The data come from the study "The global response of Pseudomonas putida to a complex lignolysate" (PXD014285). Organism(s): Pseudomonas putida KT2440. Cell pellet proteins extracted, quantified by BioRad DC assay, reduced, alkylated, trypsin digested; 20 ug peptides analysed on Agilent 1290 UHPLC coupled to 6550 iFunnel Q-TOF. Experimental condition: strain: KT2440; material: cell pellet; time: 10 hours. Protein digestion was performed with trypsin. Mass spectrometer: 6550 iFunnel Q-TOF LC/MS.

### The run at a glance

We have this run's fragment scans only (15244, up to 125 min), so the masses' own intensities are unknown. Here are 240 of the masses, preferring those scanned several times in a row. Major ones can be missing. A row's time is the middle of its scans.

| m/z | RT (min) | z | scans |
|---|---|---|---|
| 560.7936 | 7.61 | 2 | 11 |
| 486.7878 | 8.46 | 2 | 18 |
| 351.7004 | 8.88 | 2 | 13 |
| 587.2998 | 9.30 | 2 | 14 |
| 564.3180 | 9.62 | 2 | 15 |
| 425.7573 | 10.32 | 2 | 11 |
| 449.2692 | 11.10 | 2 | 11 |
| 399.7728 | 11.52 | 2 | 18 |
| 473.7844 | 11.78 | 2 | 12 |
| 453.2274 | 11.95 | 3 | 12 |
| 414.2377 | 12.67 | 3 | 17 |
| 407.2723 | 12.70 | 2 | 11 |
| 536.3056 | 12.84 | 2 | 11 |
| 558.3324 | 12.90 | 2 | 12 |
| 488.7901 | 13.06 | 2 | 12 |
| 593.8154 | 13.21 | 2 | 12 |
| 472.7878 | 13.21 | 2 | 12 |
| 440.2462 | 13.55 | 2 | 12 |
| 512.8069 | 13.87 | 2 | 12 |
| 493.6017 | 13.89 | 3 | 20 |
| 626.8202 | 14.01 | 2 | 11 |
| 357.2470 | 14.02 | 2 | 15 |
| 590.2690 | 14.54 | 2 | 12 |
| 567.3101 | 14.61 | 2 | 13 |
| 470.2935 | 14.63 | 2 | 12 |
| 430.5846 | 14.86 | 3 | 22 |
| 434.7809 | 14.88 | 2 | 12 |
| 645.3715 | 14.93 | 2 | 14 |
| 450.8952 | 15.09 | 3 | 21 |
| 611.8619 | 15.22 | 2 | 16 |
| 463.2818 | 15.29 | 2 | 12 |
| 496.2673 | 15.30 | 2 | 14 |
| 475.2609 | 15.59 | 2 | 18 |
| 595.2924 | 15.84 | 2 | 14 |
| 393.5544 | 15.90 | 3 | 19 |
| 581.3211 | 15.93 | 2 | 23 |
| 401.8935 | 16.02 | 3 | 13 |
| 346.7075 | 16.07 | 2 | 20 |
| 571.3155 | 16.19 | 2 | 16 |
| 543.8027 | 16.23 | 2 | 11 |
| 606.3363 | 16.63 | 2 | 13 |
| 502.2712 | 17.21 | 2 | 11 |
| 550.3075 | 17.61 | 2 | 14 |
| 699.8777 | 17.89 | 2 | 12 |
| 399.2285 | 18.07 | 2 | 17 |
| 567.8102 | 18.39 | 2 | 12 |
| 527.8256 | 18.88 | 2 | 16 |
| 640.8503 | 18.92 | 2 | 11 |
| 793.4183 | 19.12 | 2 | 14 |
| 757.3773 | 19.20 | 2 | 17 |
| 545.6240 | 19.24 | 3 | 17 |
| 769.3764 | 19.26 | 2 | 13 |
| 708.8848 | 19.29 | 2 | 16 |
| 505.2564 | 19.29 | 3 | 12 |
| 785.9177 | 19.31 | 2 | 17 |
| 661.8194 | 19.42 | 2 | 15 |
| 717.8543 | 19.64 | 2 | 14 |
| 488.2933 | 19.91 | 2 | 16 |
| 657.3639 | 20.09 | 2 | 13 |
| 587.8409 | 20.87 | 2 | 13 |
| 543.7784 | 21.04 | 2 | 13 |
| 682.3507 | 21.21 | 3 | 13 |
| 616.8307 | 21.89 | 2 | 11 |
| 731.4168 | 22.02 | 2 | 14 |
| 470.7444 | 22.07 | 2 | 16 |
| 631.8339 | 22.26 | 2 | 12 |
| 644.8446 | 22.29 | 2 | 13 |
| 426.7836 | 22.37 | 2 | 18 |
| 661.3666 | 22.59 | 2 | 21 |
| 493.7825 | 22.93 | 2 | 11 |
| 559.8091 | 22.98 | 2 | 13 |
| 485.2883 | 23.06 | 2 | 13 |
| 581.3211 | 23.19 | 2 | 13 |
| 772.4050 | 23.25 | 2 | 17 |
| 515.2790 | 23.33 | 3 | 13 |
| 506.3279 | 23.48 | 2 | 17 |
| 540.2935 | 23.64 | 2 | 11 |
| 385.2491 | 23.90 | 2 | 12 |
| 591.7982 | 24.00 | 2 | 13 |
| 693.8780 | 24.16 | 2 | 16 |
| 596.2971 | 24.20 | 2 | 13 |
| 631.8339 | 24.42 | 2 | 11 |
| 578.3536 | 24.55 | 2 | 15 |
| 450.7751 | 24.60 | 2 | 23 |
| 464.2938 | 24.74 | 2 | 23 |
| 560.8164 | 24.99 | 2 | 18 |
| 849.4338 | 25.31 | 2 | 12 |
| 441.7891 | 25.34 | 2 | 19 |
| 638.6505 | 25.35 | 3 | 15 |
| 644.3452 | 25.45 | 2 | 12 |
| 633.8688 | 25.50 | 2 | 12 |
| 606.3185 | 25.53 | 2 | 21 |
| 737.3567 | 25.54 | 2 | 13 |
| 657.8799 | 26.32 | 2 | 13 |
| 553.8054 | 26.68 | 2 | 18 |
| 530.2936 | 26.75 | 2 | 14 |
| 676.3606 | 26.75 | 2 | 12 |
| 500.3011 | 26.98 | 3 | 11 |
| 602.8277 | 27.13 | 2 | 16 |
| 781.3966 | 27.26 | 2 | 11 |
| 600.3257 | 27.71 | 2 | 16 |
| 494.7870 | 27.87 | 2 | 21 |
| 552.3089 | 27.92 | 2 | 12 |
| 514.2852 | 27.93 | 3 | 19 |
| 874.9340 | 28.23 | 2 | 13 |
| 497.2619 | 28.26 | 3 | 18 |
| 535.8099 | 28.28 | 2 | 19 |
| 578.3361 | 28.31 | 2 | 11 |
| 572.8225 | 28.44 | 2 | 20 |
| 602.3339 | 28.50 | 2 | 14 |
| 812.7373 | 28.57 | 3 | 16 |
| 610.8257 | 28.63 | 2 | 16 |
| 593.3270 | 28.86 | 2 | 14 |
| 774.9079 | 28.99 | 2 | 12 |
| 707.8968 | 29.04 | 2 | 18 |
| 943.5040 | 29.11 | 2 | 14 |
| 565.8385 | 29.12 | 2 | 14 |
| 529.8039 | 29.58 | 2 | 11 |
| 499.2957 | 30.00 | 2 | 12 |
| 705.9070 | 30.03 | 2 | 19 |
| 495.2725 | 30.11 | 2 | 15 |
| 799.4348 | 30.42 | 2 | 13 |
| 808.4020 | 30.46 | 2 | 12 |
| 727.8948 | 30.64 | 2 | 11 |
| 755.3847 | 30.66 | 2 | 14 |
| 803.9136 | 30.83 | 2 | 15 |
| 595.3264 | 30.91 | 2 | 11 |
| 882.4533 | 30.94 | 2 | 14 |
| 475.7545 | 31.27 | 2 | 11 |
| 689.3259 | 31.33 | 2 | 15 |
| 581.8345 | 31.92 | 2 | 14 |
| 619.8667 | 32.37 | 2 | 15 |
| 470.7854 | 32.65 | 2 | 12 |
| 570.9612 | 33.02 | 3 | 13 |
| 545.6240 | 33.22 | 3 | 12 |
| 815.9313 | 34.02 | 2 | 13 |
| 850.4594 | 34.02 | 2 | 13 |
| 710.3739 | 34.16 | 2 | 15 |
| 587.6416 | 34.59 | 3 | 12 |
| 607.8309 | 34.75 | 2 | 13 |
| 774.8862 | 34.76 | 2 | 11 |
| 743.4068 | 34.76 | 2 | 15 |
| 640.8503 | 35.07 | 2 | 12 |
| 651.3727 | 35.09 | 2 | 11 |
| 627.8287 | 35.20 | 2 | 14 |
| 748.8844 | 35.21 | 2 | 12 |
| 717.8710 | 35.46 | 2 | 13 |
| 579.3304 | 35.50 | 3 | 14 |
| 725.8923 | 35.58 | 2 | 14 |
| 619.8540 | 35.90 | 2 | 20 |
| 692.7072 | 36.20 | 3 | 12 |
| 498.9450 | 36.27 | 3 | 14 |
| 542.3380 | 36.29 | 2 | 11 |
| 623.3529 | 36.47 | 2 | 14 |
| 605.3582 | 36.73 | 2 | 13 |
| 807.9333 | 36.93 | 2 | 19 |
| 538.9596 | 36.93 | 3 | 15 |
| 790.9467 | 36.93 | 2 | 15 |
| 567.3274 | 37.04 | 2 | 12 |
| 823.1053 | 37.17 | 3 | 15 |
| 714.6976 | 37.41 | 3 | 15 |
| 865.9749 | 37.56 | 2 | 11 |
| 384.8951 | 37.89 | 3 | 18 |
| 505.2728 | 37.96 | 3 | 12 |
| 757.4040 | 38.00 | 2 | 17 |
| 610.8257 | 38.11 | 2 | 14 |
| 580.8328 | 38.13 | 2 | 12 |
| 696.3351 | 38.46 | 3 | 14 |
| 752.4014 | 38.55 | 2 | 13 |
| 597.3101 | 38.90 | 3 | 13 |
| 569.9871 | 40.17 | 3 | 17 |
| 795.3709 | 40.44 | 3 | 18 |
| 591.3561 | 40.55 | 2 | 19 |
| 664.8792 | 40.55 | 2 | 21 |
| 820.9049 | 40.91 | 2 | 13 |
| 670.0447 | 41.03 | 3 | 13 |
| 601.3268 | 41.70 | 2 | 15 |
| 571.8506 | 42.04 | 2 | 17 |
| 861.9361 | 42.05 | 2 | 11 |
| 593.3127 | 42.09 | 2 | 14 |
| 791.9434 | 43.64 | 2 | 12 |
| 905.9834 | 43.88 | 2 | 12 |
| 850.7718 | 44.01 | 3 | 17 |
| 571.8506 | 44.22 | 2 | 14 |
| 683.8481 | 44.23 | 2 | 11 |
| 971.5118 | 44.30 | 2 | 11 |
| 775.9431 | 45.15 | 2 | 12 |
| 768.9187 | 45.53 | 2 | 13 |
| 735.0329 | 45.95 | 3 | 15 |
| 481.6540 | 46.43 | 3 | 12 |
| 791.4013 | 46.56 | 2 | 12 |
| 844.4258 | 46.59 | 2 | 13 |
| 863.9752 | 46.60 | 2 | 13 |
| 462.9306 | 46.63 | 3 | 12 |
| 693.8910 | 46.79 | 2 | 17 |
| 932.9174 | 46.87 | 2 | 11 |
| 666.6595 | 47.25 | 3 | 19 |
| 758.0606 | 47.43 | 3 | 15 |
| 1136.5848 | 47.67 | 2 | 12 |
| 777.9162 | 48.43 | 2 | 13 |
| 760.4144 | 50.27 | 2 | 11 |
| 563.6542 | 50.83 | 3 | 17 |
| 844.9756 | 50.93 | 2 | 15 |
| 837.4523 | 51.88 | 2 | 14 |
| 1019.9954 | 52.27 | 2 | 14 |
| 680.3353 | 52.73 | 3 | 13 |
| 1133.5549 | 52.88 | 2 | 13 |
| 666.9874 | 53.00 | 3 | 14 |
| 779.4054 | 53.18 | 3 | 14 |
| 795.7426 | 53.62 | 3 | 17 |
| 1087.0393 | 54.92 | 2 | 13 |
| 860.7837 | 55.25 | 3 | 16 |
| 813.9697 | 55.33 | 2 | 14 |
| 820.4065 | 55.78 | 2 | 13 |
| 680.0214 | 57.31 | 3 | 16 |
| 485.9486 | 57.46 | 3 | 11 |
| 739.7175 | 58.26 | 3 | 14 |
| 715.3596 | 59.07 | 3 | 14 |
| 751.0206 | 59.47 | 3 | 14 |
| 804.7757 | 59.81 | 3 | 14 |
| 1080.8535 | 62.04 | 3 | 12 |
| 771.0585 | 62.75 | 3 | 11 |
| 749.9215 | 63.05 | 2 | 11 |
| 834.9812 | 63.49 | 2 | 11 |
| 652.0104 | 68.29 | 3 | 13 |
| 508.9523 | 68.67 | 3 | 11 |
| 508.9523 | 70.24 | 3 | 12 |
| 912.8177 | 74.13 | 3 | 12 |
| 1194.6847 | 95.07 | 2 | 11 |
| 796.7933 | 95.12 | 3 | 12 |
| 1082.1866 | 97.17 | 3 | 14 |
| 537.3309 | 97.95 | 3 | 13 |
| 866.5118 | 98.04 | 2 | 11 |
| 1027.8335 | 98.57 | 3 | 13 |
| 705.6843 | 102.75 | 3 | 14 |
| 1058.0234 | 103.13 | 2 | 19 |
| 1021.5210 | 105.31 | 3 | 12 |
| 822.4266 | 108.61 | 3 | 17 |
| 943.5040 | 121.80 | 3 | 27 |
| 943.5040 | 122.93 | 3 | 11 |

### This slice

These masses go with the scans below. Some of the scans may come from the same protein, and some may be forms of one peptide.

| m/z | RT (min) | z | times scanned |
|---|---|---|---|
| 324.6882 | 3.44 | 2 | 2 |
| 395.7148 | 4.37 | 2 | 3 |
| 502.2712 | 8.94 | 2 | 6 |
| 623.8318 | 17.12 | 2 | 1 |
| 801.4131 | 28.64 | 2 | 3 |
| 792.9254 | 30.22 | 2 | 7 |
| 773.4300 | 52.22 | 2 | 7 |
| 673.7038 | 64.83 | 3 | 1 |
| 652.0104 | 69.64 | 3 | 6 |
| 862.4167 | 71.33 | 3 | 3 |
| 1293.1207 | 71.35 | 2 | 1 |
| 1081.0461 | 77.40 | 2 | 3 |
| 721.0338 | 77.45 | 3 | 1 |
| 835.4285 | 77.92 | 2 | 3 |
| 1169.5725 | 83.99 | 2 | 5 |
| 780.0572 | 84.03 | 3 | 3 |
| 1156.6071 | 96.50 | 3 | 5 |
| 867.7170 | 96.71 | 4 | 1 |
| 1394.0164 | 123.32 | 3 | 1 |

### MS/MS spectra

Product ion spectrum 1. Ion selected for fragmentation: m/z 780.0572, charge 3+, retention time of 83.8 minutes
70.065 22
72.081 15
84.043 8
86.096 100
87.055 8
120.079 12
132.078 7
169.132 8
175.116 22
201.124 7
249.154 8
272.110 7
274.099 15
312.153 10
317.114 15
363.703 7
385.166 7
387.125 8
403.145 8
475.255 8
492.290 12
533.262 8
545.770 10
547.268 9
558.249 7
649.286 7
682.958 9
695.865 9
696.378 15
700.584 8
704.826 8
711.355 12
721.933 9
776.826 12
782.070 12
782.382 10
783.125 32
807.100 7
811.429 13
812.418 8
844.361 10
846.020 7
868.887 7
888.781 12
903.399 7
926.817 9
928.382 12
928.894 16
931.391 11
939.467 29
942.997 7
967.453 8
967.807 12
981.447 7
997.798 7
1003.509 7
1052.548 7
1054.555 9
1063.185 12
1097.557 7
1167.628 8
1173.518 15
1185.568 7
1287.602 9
Ranking:
1. SGEEISGDGVLEILQDGFGFLR - 0.90
Protein: Transcription termination factor Rho (rho, Q88CG7)
Peak annotations:
72.081,imm. V
84.043,imm. E-H2O
86.096,imm. L/I
120.079,imm. F
175.116,y1
274.099,b3
403.145,b4
475.255,y4-NH3
492.290,y4
695.865,y12-NH3^2
696.378,y6
903.399,a10
931.391,b10
939.467,y8
1052.548,y9
1097.557,y20^2
1173.518,b12

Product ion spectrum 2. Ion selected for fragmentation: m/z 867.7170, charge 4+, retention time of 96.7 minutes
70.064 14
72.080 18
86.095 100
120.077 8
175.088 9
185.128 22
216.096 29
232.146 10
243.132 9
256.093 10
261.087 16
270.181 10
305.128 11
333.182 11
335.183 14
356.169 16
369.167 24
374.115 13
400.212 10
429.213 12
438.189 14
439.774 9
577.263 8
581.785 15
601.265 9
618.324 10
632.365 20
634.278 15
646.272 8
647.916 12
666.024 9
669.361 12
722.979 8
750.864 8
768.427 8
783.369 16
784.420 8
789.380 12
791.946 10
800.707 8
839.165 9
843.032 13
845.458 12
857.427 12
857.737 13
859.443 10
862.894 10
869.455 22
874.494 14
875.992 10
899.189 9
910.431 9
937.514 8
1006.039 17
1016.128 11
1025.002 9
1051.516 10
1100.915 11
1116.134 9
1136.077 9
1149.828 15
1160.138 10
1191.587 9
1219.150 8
Ranking:
1. EMLPVVNKPLIQYGVEEALDAGLNEISIVTGR - 0.60
Protein: UTP--glucose-1-phosphate uridylyltransferase (galU, Q88GA4), if the peptide is right
Peak annotations:
70.064,imm. P
72.080,imm. V
86.095,imm. L/I
261.087,b2
333.182,y3
356.169,b3-H2O
632.365,y6
669.361,b6
791.946,b14^2
874.494,y8
1006.039,b18^2

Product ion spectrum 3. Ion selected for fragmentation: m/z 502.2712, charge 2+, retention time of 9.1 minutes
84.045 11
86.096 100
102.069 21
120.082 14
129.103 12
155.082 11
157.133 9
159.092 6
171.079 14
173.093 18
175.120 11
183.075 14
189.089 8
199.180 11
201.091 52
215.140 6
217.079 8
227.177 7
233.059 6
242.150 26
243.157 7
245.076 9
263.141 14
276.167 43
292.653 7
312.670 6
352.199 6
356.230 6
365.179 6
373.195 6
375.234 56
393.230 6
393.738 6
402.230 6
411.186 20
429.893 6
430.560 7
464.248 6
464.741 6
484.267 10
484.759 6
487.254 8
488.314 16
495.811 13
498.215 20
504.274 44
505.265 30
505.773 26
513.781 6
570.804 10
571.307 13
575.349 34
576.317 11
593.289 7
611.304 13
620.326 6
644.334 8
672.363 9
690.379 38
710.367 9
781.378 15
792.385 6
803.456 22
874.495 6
Ranking:
1. EALDSLVTR - 0.99
Protein: Protein-export protein SecB (secB, Q88CX7)
Peak annotations:
84.045,imm. E-H2O
86.096,imm. L/I
173.093,a2
175.120,y1
183.075,b2-H2O
201.091,b2
276.167,y2
375.234,y3
393.230,y7-H2O^2
402.230,y7^2
411.186,b4-H2O
488.314,y4
498.215,b5-H2O
575.349,y5
611.304,b6-H2O
672.363,y6-H2O
690.379,y6
710.367,b7-H2O
803.456,y7
874.495,y8

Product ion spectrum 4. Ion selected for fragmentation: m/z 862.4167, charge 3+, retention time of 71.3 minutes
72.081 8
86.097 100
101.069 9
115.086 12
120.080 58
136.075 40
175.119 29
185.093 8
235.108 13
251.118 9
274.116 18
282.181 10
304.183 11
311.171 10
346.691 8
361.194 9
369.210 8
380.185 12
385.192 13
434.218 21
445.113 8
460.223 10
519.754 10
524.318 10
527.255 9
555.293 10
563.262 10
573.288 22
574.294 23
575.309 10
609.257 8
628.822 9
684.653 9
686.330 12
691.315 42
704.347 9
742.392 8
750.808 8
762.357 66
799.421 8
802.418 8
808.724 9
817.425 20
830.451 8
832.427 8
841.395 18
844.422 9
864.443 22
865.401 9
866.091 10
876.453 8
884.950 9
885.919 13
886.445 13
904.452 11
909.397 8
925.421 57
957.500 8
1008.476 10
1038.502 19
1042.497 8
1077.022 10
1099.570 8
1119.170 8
Ranking:
1. GSFPALMLSPVNFDALYAQEMQR - 0.99
Protein: Protein-export protein SecB (secB, Q88CX7)
Peak annotations:
72.081,imm. V
86.097,imm. L/I
101.069,imm. Q
120.080,imm. F
136.075,imm. Y
175.119,y1
185.093,internal SP
235.108,internal SF
274.116,b3-H2O
282.181,internal PAL
311.171,internal PVN
434.218,y3
460.223,b5
519.754,y8^2
555.293,b6-H2O
563.262,y4
686.330,y11^2
691.315,y5
704.347,b7
762.357,y6
799.421,b8-H2O
817.425,b8
841.395,y14^2
886.445,b9-H2O
904.452,b9
925.421,y7
1038.502,y8

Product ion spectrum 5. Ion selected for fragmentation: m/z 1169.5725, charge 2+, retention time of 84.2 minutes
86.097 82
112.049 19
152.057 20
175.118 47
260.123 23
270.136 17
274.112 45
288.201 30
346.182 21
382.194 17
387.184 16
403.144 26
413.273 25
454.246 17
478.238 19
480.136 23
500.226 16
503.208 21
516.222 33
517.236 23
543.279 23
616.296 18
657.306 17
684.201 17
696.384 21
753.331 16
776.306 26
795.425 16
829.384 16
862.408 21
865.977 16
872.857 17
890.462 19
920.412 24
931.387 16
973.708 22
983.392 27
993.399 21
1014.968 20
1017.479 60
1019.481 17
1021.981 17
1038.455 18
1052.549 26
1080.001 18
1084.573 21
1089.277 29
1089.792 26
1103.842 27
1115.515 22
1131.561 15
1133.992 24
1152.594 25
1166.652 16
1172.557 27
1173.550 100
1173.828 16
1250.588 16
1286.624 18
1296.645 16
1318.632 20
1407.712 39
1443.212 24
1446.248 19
Same neutral mass as scan 1, in a different charge state and at about the same time. The peaks in common include that scan's b4, b10, y1, y6 and y9.
Ranking:
1. SGEEISGDGVLEILQDGFGFLR - 0.90
Protein: Transcription termination factor Rho (rho, Q88CG7)
Peak annotations:
86.097,imm. L/I
175.118,y1
288.201,y2
387.184,internal EISG
403.144,b4
516.222,b5
696.384,y6
931.387,b10
1052.549,y9
1173.550,b12
1286.624,b13

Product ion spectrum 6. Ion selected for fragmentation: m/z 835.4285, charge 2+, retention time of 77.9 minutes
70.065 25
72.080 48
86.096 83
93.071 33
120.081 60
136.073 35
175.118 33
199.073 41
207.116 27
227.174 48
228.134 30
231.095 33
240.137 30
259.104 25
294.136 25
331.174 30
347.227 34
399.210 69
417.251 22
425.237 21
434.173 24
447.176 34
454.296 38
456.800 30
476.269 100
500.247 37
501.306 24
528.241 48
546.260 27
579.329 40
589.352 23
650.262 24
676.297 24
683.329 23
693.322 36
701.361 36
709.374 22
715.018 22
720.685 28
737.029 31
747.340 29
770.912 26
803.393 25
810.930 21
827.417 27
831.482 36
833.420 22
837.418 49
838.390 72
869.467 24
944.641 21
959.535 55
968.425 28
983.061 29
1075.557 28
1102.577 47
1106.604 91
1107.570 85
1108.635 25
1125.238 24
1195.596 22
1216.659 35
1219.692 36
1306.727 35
Ranking:
1. ESFSLFQELLESIK - 0.99
Protein: Protein translocase subunit SecA (secA, Q88N69)
Peak annotations:
86.096,imm. L/I
120.081,imm. F
199.073,b2-H2O
347.227,y3
476.269,y4
589.352,y5
693.322,b6-H2O
770.912,y13^2
831.482,y7
959.535,y8
968.425,b8
1106.604,y9
1219.692,y10
1306.727,y11

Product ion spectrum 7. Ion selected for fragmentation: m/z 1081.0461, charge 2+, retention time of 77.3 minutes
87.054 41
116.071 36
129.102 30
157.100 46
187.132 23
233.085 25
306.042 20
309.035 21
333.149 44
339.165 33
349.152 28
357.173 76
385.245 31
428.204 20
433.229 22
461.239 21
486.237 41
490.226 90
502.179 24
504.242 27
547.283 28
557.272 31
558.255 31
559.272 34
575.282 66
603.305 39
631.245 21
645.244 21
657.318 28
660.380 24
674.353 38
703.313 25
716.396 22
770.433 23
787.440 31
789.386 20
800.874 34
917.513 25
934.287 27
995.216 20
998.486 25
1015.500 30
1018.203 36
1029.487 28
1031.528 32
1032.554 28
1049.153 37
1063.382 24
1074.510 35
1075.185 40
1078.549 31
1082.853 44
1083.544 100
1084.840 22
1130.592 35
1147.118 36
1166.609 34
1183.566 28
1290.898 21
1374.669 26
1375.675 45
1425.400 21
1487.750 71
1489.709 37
Ranking:
1. ELNFAVIDEVDSILIDEAR - 0.99
Protein: Protein translocase subunit SecA (secA, Q88N69)
Peak annotations:
87.054,imm. N
339.165,b3-H2O
357.173,b3
486.237,b4-H2O
490.226,y4
504.242,b4
547.283,a5
557.272,b5-H2O
558.255,b5-NH3
575.282,b5
603.305,y5
657.318,b6-NH3
674.353,b6
716.396,y6
787.440,b7
1031.528,y9
1130.592,b10
1374.669,y12
1487.750,y13

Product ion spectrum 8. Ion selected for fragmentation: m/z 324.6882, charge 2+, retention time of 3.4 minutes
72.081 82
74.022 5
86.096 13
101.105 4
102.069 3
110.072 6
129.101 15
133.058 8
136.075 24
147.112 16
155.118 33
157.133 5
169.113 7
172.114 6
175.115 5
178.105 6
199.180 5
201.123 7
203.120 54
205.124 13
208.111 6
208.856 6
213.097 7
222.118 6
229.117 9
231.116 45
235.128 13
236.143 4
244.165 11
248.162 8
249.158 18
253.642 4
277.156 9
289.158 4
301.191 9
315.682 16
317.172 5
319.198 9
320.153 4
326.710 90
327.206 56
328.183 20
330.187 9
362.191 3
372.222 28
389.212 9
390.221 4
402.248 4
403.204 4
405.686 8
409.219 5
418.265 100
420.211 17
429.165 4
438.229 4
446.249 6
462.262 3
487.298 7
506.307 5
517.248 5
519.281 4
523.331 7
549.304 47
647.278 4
Ranking: unassigned

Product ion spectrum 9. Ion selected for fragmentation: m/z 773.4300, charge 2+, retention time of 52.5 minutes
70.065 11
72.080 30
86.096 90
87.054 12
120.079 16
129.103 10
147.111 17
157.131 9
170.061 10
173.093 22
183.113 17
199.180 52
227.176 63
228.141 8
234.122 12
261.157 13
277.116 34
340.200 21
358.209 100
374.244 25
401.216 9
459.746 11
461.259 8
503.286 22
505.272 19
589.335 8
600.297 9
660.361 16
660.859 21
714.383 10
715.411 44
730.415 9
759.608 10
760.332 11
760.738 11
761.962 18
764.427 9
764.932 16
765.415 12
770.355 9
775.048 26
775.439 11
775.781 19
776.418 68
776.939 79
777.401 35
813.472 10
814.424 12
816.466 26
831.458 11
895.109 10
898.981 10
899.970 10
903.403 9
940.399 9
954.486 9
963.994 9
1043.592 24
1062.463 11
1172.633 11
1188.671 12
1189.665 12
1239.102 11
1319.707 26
Ranking:
1. ILFENLTPLFPNK - 0.99
Protein: Transcription termination factor Rho (rho, Q88CG7)
Peak annotations:
70.065,imm. P
86.096,imm. L/I
120.079,imm. F
129.103,y1-H2O
147.111,y1
199.180,a2
227.176,b2
261.157,y2
340.200,y3-H2O
358.209,y3
374.244,b3
503.286,b4
505.272,y4
600.297,b5-NH3
660.361,y11^2
660.859,y11^2 M+1
715.411,y6
730.415,b6
764.427,precursor-H2O^2
764.932,precursor-NH3^2
814.424,b7-NH3
816.466,y7
831.458,b7
1043.592,y9
1172.633,y10
1188.671,b10
1189.665,b10 M+1
1319.707,y11

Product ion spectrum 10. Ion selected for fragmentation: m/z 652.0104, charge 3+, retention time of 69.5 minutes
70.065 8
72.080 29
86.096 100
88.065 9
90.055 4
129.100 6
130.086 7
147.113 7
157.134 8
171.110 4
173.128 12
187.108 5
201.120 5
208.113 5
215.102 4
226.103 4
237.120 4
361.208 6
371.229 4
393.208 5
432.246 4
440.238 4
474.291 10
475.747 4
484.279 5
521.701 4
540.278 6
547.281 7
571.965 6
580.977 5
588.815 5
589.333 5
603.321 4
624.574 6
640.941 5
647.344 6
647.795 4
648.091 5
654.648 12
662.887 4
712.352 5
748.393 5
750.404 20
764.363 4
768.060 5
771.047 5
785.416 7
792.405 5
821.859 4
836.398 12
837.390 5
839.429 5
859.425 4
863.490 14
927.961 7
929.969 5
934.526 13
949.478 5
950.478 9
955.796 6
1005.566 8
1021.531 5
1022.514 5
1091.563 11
Ranking:
1. LLHPMDEIAAIEFLVDK - 0.99
Protein: Transcription termination factor Rho (rho, Q88CG7)
Peak annotations:
70.065,imm. P
72.080,imm. V
86.096,imm. L/I
130.086,y1-NH3
147.113,y1
187.108,internal VD-CO
215.102,internal VD
361.208,y3
432.246,y7^2
474.291,y4
750.404,y6
836.398,b7
863.490,y7
934.526,y8
949.478,b8
1005.566,y9
1091.563,b10

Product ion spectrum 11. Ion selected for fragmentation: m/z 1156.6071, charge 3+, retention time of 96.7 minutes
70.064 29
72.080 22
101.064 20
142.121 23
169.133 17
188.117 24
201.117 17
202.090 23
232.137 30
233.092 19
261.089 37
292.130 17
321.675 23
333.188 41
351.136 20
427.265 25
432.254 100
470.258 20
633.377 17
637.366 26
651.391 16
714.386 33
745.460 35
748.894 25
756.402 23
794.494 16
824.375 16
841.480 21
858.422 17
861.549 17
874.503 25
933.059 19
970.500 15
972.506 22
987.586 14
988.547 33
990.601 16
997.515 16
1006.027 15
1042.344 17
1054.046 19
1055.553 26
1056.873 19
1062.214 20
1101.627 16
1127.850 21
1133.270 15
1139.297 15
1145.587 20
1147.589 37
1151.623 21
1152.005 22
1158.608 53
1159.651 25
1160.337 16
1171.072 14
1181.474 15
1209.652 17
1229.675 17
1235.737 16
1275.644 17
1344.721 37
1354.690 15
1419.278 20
Ranking:
1. EMLPVVNKPLIQYGVEEALDAGLNEISIVTGR - 0.90
Protein: UTP--glucose-1-phosphate uridylyltransferase (galU, Q88GA4)
Peak annotations:
70.064,imm. P
72.080,imm. V
232.137,y2
233.092,a2
261.089,b2
333.188,y3
432.254,y4
470.258,internal LNEI
745.460,y7
756.402,y15-NH3^2
841.480,b15^2
874.503,y8
970.500,b17^2
988.547,y9
997.515,b18-NH3^2
1006.027,b18^2
1054.046,b19-NH3^2
1101.627,y10
1229.675,y12
1344.721,y13

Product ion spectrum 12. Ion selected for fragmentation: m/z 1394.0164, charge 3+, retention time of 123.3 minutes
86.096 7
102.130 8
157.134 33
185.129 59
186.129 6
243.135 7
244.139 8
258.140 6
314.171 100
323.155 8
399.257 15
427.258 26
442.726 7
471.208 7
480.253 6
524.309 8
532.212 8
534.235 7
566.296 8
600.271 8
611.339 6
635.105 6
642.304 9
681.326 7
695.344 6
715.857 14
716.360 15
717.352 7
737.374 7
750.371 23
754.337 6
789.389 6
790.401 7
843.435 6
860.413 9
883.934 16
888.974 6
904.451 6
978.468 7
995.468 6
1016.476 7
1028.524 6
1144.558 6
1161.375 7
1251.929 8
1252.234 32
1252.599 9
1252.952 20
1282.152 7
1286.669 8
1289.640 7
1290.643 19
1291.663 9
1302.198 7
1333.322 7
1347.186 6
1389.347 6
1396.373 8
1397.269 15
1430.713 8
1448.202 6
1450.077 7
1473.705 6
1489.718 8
Ranking:
1. ALELPSGSAAEFISDM[+15.9949]GGLIDNLLATFPAVFEHPSYQQK - 0.45
2. ALELPSGSAAEFIADM[+15.9949]GGLIDNLLSTFPAVFEHPSYQQK - 0.40
Peak annotations under the best match:
86.096,imm. L/I
157.134,a2
185.129,b2
243.135,internal LE
258.140,y2-NH3
314.171,b3
427.258,b4
524.309,b5
566.296,y4
611.339,b6
715.857,y12^2
716.360,y12^2 M+1
737.374,b8-H2O
750.371,y6
789.389,y13^2
1016.476,y8
1286.669,b13
1289.640,y36^3
1430.713,y12

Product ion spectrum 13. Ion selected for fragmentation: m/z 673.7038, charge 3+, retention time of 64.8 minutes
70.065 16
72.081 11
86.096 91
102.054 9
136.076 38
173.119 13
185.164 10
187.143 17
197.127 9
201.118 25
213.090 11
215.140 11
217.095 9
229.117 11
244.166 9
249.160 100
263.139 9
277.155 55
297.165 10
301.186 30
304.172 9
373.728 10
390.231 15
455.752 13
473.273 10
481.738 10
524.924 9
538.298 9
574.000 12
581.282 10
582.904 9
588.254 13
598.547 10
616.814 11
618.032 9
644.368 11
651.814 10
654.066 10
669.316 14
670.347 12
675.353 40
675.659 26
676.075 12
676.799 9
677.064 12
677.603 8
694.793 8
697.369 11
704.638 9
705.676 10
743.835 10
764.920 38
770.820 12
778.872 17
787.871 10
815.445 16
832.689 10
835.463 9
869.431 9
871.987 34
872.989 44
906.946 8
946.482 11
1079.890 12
Ranking:
1. YILTPDIFDIIANTKPGK - 0.90
Protein: UTP--glucose-1-phosphate uridylyltransferase (galU, Q88GA4)
Peak annotations:
70.065,imm. P
86.096,imm. L/I
136.076,imm. Y
187.143,internal LT-CO
197.127,internal LT-H2O
215.140,internal LT
229.117,internal DI
249.160,a2
277.155,b2
301.186,y3
473.273,b4-H2O
644.368,y6
764.920,y14^2
815.445,y15^2
871.987,y16^2

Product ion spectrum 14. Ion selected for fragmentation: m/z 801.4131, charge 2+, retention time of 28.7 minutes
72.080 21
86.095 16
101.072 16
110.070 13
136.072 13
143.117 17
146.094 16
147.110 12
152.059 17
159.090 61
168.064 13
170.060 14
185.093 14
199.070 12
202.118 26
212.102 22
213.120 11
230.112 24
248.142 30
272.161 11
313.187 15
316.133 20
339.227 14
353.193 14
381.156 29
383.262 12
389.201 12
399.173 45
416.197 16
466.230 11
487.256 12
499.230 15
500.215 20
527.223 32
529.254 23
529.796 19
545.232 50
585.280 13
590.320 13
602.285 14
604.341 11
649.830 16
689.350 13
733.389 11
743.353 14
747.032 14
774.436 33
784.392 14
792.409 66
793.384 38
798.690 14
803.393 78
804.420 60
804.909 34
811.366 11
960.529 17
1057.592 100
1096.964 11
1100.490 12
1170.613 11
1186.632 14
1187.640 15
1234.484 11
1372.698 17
Ranking:
1. QTWEPSVALDLNTK - 0.90
Protein: Protein-export protein SecB (secB, Q88CX7)
Peak annotations:
72.080,imm. V
86.095,imm. L/I
101.072,a1
147.110,y1
159.090,imm. W
185.093,internal PS
202.118,a2
212.102,b2-H2O
230.112,b2
399.173,b3-NH3
416.197,b3
500.215,internal WEPS
527.223,b4-H2O
545.232,b4
590.320,y5
774.436,y7
792.409,precursor-H2O^2
811.366,b7-NH3
960.529,y9
1057.592,y10
1186.632,y11
1187.640,y11 M+1
1372.698,y12

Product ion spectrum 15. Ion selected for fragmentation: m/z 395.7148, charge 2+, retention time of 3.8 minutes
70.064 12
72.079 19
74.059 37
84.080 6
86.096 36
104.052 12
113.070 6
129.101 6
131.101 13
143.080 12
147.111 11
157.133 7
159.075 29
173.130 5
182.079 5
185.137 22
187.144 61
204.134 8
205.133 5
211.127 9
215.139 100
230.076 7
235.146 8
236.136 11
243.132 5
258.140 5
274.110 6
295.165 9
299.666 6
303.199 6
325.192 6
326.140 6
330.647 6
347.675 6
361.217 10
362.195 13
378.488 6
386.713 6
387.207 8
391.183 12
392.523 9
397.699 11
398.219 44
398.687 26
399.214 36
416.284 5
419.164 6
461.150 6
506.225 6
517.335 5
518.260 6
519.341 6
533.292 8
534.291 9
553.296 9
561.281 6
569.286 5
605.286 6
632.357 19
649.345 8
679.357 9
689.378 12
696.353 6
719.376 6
Ranking:
1. TGDTIVGK - 0.99
Protein: Transcription termination factor Rho (rho, Q88CG7)
Peak annotations:
72.079,imm. V
74.059,a1
84.080,imm. K-NH3
86.096,imm. L/I
129.101,y1-H2O
147.111,y1
159.075,b2
204.134,y2
303.199,y3
386.713,precursor-H2O^2
387.207,precursor-NH3^2
416.284,y4
517.335,y5
569.286,b6-H2O
632.357,y6
689.378,y7

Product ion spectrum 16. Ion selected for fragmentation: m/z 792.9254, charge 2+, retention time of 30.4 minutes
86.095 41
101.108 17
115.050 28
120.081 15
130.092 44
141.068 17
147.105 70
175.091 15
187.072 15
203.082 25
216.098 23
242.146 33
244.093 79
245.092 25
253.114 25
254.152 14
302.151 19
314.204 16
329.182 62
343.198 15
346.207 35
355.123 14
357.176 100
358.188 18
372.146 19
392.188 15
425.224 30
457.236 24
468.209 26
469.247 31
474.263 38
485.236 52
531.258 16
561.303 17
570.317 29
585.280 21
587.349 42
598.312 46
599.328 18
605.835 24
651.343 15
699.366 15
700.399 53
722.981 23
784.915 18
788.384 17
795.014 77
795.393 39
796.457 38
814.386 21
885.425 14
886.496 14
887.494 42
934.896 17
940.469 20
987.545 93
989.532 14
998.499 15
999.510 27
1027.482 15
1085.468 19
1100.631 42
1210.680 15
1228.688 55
Ranking:
1. GGEIQITDALLQQAK - 0.99
Protein: UTP--glucose-1-phosphate uridylyltransferase (galU, Q88GA4)
Peak annotations:
86.095,imm. L/I
101.108,imm. K
115.050,b2
187.072,internal GE
216.098,a3
244.093,b3
329.182,y3-NH3
343.198,internal QIT
346.207,y3
357.176,b4
457.236,y4-NH3
468.209,b5-NH3
474.263,y4
485.236,b5
570.317,y5-NH3
587.349,y5
598.312,b6
605.835,y11-H2O^2
699.366,b7
814.386,b8
885.425,b9
886.496,y8
987.545,y9
998.499,b10
1100.631,y10
1210.680,y11-H2O
1228.688,y11

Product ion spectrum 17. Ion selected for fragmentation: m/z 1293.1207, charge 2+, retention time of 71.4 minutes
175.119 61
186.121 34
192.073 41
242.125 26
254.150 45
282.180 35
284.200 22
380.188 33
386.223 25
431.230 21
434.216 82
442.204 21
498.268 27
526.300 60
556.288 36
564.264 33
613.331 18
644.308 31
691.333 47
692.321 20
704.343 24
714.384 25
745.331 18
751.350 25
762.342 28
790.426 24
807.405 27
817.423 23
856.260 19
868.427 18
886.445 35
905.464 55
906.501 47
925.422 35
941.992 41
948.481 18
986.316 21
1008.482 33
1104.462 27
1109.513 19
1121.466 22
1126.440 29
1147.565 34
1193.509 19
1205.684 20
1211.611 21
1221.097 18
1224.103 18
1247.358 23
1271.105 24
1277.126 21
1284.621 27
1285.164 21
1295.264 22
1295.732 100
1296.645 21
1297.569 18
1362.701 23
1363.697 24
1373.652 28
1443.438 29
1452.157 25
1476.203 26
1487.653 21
Same neutral mass as scan 4, at another charge and at about the same time. The peaks in common include that scan's b7, b8, y1, y3, y6 and y7.
Ranking:
1. GSFPALMLSPVNFDALYAQEMQR - 0.90
Protein: Protein-export protein SecB (secB, Q88CX7)
Peak annotations:
175.119,y1
282.180,internal PAL
434.216,y3
442.204,b5-H2O
526.300,internal PALML
613.331,internal PALMLS
691.333,y5
704.343,b7
745.331,y6-NH3
762.342,y6
817.423,b8
886.445,b9-H2O
925.422,y7
1147.565,y20^2
1221.097,y21^2
1284.621,precursor-NH3^2

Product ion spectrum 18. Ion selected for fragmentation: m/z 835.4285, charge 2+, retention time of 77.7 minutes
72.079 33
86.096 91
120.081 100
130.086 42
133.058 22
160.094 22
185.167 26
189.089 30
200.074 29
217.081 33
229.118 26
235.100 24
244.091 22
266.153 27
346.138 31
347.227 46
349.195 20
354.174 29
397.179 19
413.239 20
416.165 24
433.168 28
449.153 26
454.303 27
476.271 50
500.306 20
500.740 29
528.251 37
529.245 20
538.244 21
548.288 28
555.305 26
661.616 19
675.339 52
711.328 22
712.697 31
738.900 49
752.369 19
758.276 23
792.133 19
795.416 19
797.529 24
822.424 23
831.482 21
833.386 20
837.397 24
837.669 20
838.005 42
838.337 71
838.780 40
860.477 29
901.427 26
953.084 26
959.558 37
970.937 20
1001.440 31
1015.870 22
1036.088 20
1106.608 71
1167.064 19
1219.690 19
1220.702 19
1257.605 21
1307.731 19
Same precursor as scan 6 and at about the same time. Shared peaks include that scan's y3, y4, y7, y9 and y10.
Ranking:
1. ESFSLFQELLESIK - 0.99
Protein: Protein translocase subunit SecA (secA, Q88N69)
Peak annotations:
86.096,imm. L/I
120.081,imm. F
130.086,y1-NH3
189.089,a2
217.081,b2
346.138,b3-H2O
347.227,y3
433.168,b4-H2O
476.271,y4
711.328,b6
831.482,y7
1106.608,y9
1219.690,y10
1220.702,y10 M+1

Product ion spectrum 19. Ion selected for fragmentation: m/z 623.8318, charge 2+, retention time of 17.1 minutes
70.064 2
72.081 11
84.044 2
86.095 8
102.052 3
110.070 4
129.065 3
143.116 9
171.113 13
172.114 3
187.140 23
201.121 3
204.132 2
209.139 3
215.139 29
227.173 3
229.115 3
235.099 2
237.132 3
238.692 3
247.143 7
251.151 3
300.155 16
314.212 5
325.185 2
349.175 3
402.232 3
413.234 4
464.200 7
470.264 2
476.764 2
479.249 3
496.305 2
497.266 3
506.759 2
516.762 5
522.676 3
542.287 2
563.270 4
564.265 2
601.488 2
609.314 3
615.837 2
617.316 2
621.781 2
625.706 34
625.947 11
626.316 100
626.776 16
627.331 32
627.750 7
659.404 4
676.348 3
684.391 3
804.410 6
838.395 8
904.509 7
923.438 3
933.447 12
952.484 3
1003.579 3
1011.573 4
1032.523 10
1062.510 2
Ranking:
1. TLVEQLVDDSK - 0.90
Protein: endopeptidase La (PP_0680, Q88Q18)
Peak annotations:
72.081,imm. V
84.044,imm. E-H2O
86.095,imm. L/I
187.140,a2
215.139,b2
314.212,b3
349.175,y3
464.200,y4
470.264,internal LVEQ
516.762,y9^2
563.270,y5
676.348,y6
684.391,b6
804.410,y7
933.447,y8
1032.523,y9

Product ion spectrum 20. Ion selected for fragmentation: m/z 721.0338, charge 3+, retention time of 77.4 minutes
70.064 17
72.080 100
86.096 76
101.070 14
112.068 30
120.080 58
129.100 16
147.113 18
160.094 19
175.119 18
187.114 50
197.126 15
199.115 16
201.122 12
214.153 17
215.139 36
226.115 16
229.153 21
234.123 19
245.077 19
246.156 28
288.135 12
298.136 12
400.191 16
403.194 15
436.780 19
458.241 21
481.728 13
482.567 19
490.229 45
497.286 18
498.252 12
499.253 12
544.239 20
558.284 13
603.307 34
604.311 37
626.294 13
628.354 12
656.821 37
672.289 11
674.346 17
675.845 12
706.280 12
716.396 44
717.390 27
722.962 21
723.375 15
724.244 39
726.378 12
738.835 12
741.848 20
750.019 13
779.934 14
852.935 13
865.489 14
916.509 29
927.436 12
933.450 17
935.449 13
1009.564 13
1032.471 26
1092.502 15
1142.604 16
Same neutral mass as scan 7, in a different charge state and at about the same time. Recurring here: that scan's b6, y4, y5 and y6.
Ranking:
1. ELNFAVIDEVDSILIDEAR - 0.90
Protein: Protein translocase subunit SecA (secA, Q88N69)
Peak annotations:
72.080,imm. V
86.096,imm. L/I
120.080,imm. F
175.119,y1
215.139,a2
246.156,y2
490.229,y4
603.307,y5
674.346,b6
716.396,y6
916.509,y8

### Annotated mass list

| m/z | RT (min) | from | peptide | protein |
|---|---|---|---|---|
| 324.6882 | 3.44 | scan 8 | unlabelled | - |
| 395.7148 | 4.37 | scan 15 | TGDTIVGK | rho |
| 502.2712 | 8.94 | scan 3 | EALDSLVTR | secB |
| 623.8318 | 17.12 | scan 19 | TLVEQLVDDSK | endopeptidase La (Q88Q18) |
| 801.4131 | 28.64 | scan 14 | QTWEPSVALDLNTK | secB |
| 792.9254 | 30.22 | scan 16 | GGEIQITDALLQQAK | galU |
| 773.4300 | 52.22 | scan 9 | ILFENLTPLFPNK | rho |
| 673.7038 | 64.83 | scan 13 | YILTPDIFDIIANTKPGK | galU |
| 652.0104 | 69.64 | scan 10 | LLHPMDEIAAIEFLVDK | rho |
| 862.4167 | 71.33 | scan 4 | GSFPALMLSPVNFDALYAQEMQR | secB |
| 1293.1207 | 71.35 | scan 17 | GSFPALMLSPVNFDALYAQEMQR | secB |
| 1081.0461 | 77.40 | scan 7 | ELNFAVIDEVDSILIDEAR | secA |
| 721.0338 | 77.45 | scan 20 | ELNFAVIDEVDSILIDEAR | secA |
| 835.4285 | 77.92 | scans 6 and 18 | ESFSLFQELLESIK | secA |
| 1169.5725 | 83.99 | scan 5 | SGEEISGDGVLEILQDGFGFLR | rho |
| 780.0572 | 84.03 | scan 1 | SGEEISGDGVLEILQDGFGFLR | rho |
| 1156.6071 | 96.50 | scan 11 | EMLPVVNKPLIQYGVEEALDAGLNEISIVTGR | galU |
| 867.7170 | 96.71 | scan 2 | EMLPVVNKPLIQYGVEEALDAGLNEISIVTGR (uncertain) | galU, if the peptide is right |
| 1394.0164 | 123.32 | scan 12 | ALELPSGSAAEFISDM[+15.9949]GGLIDNLLATFPAVFEHPSYQQK (only a guess) | - |

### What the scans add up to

- Scans 1, 5, 9, 10 and 15: 4 peptides of Transcription termination factor Rho (rho, Q88CG7). These scans cover residues 45-66, 93-100, 131-143 and 386-402 of its 419 residues.
- Scans 3, 4, 14 and 17: 3 peptides of Protein-export protein SecB (secB, Q88CX7). These scans cover residues 41-54 and 119-150 of its 161 residues.
- Scans 6, 7, 18 and 20: 2 peptides of Protein translocase subunit SecA (secA, Q88N69). These scans cover residues 202-220 and 806-819 of its 911 residues.
- Scans 11, 13 and 16: 3 peptides of UTP--glucose-1-phosphate uridylyltransferase (galU, Q88GA4). These scans cover residues 26-57 and 207-239 of its 279 residues. Scan 2 may belong here too.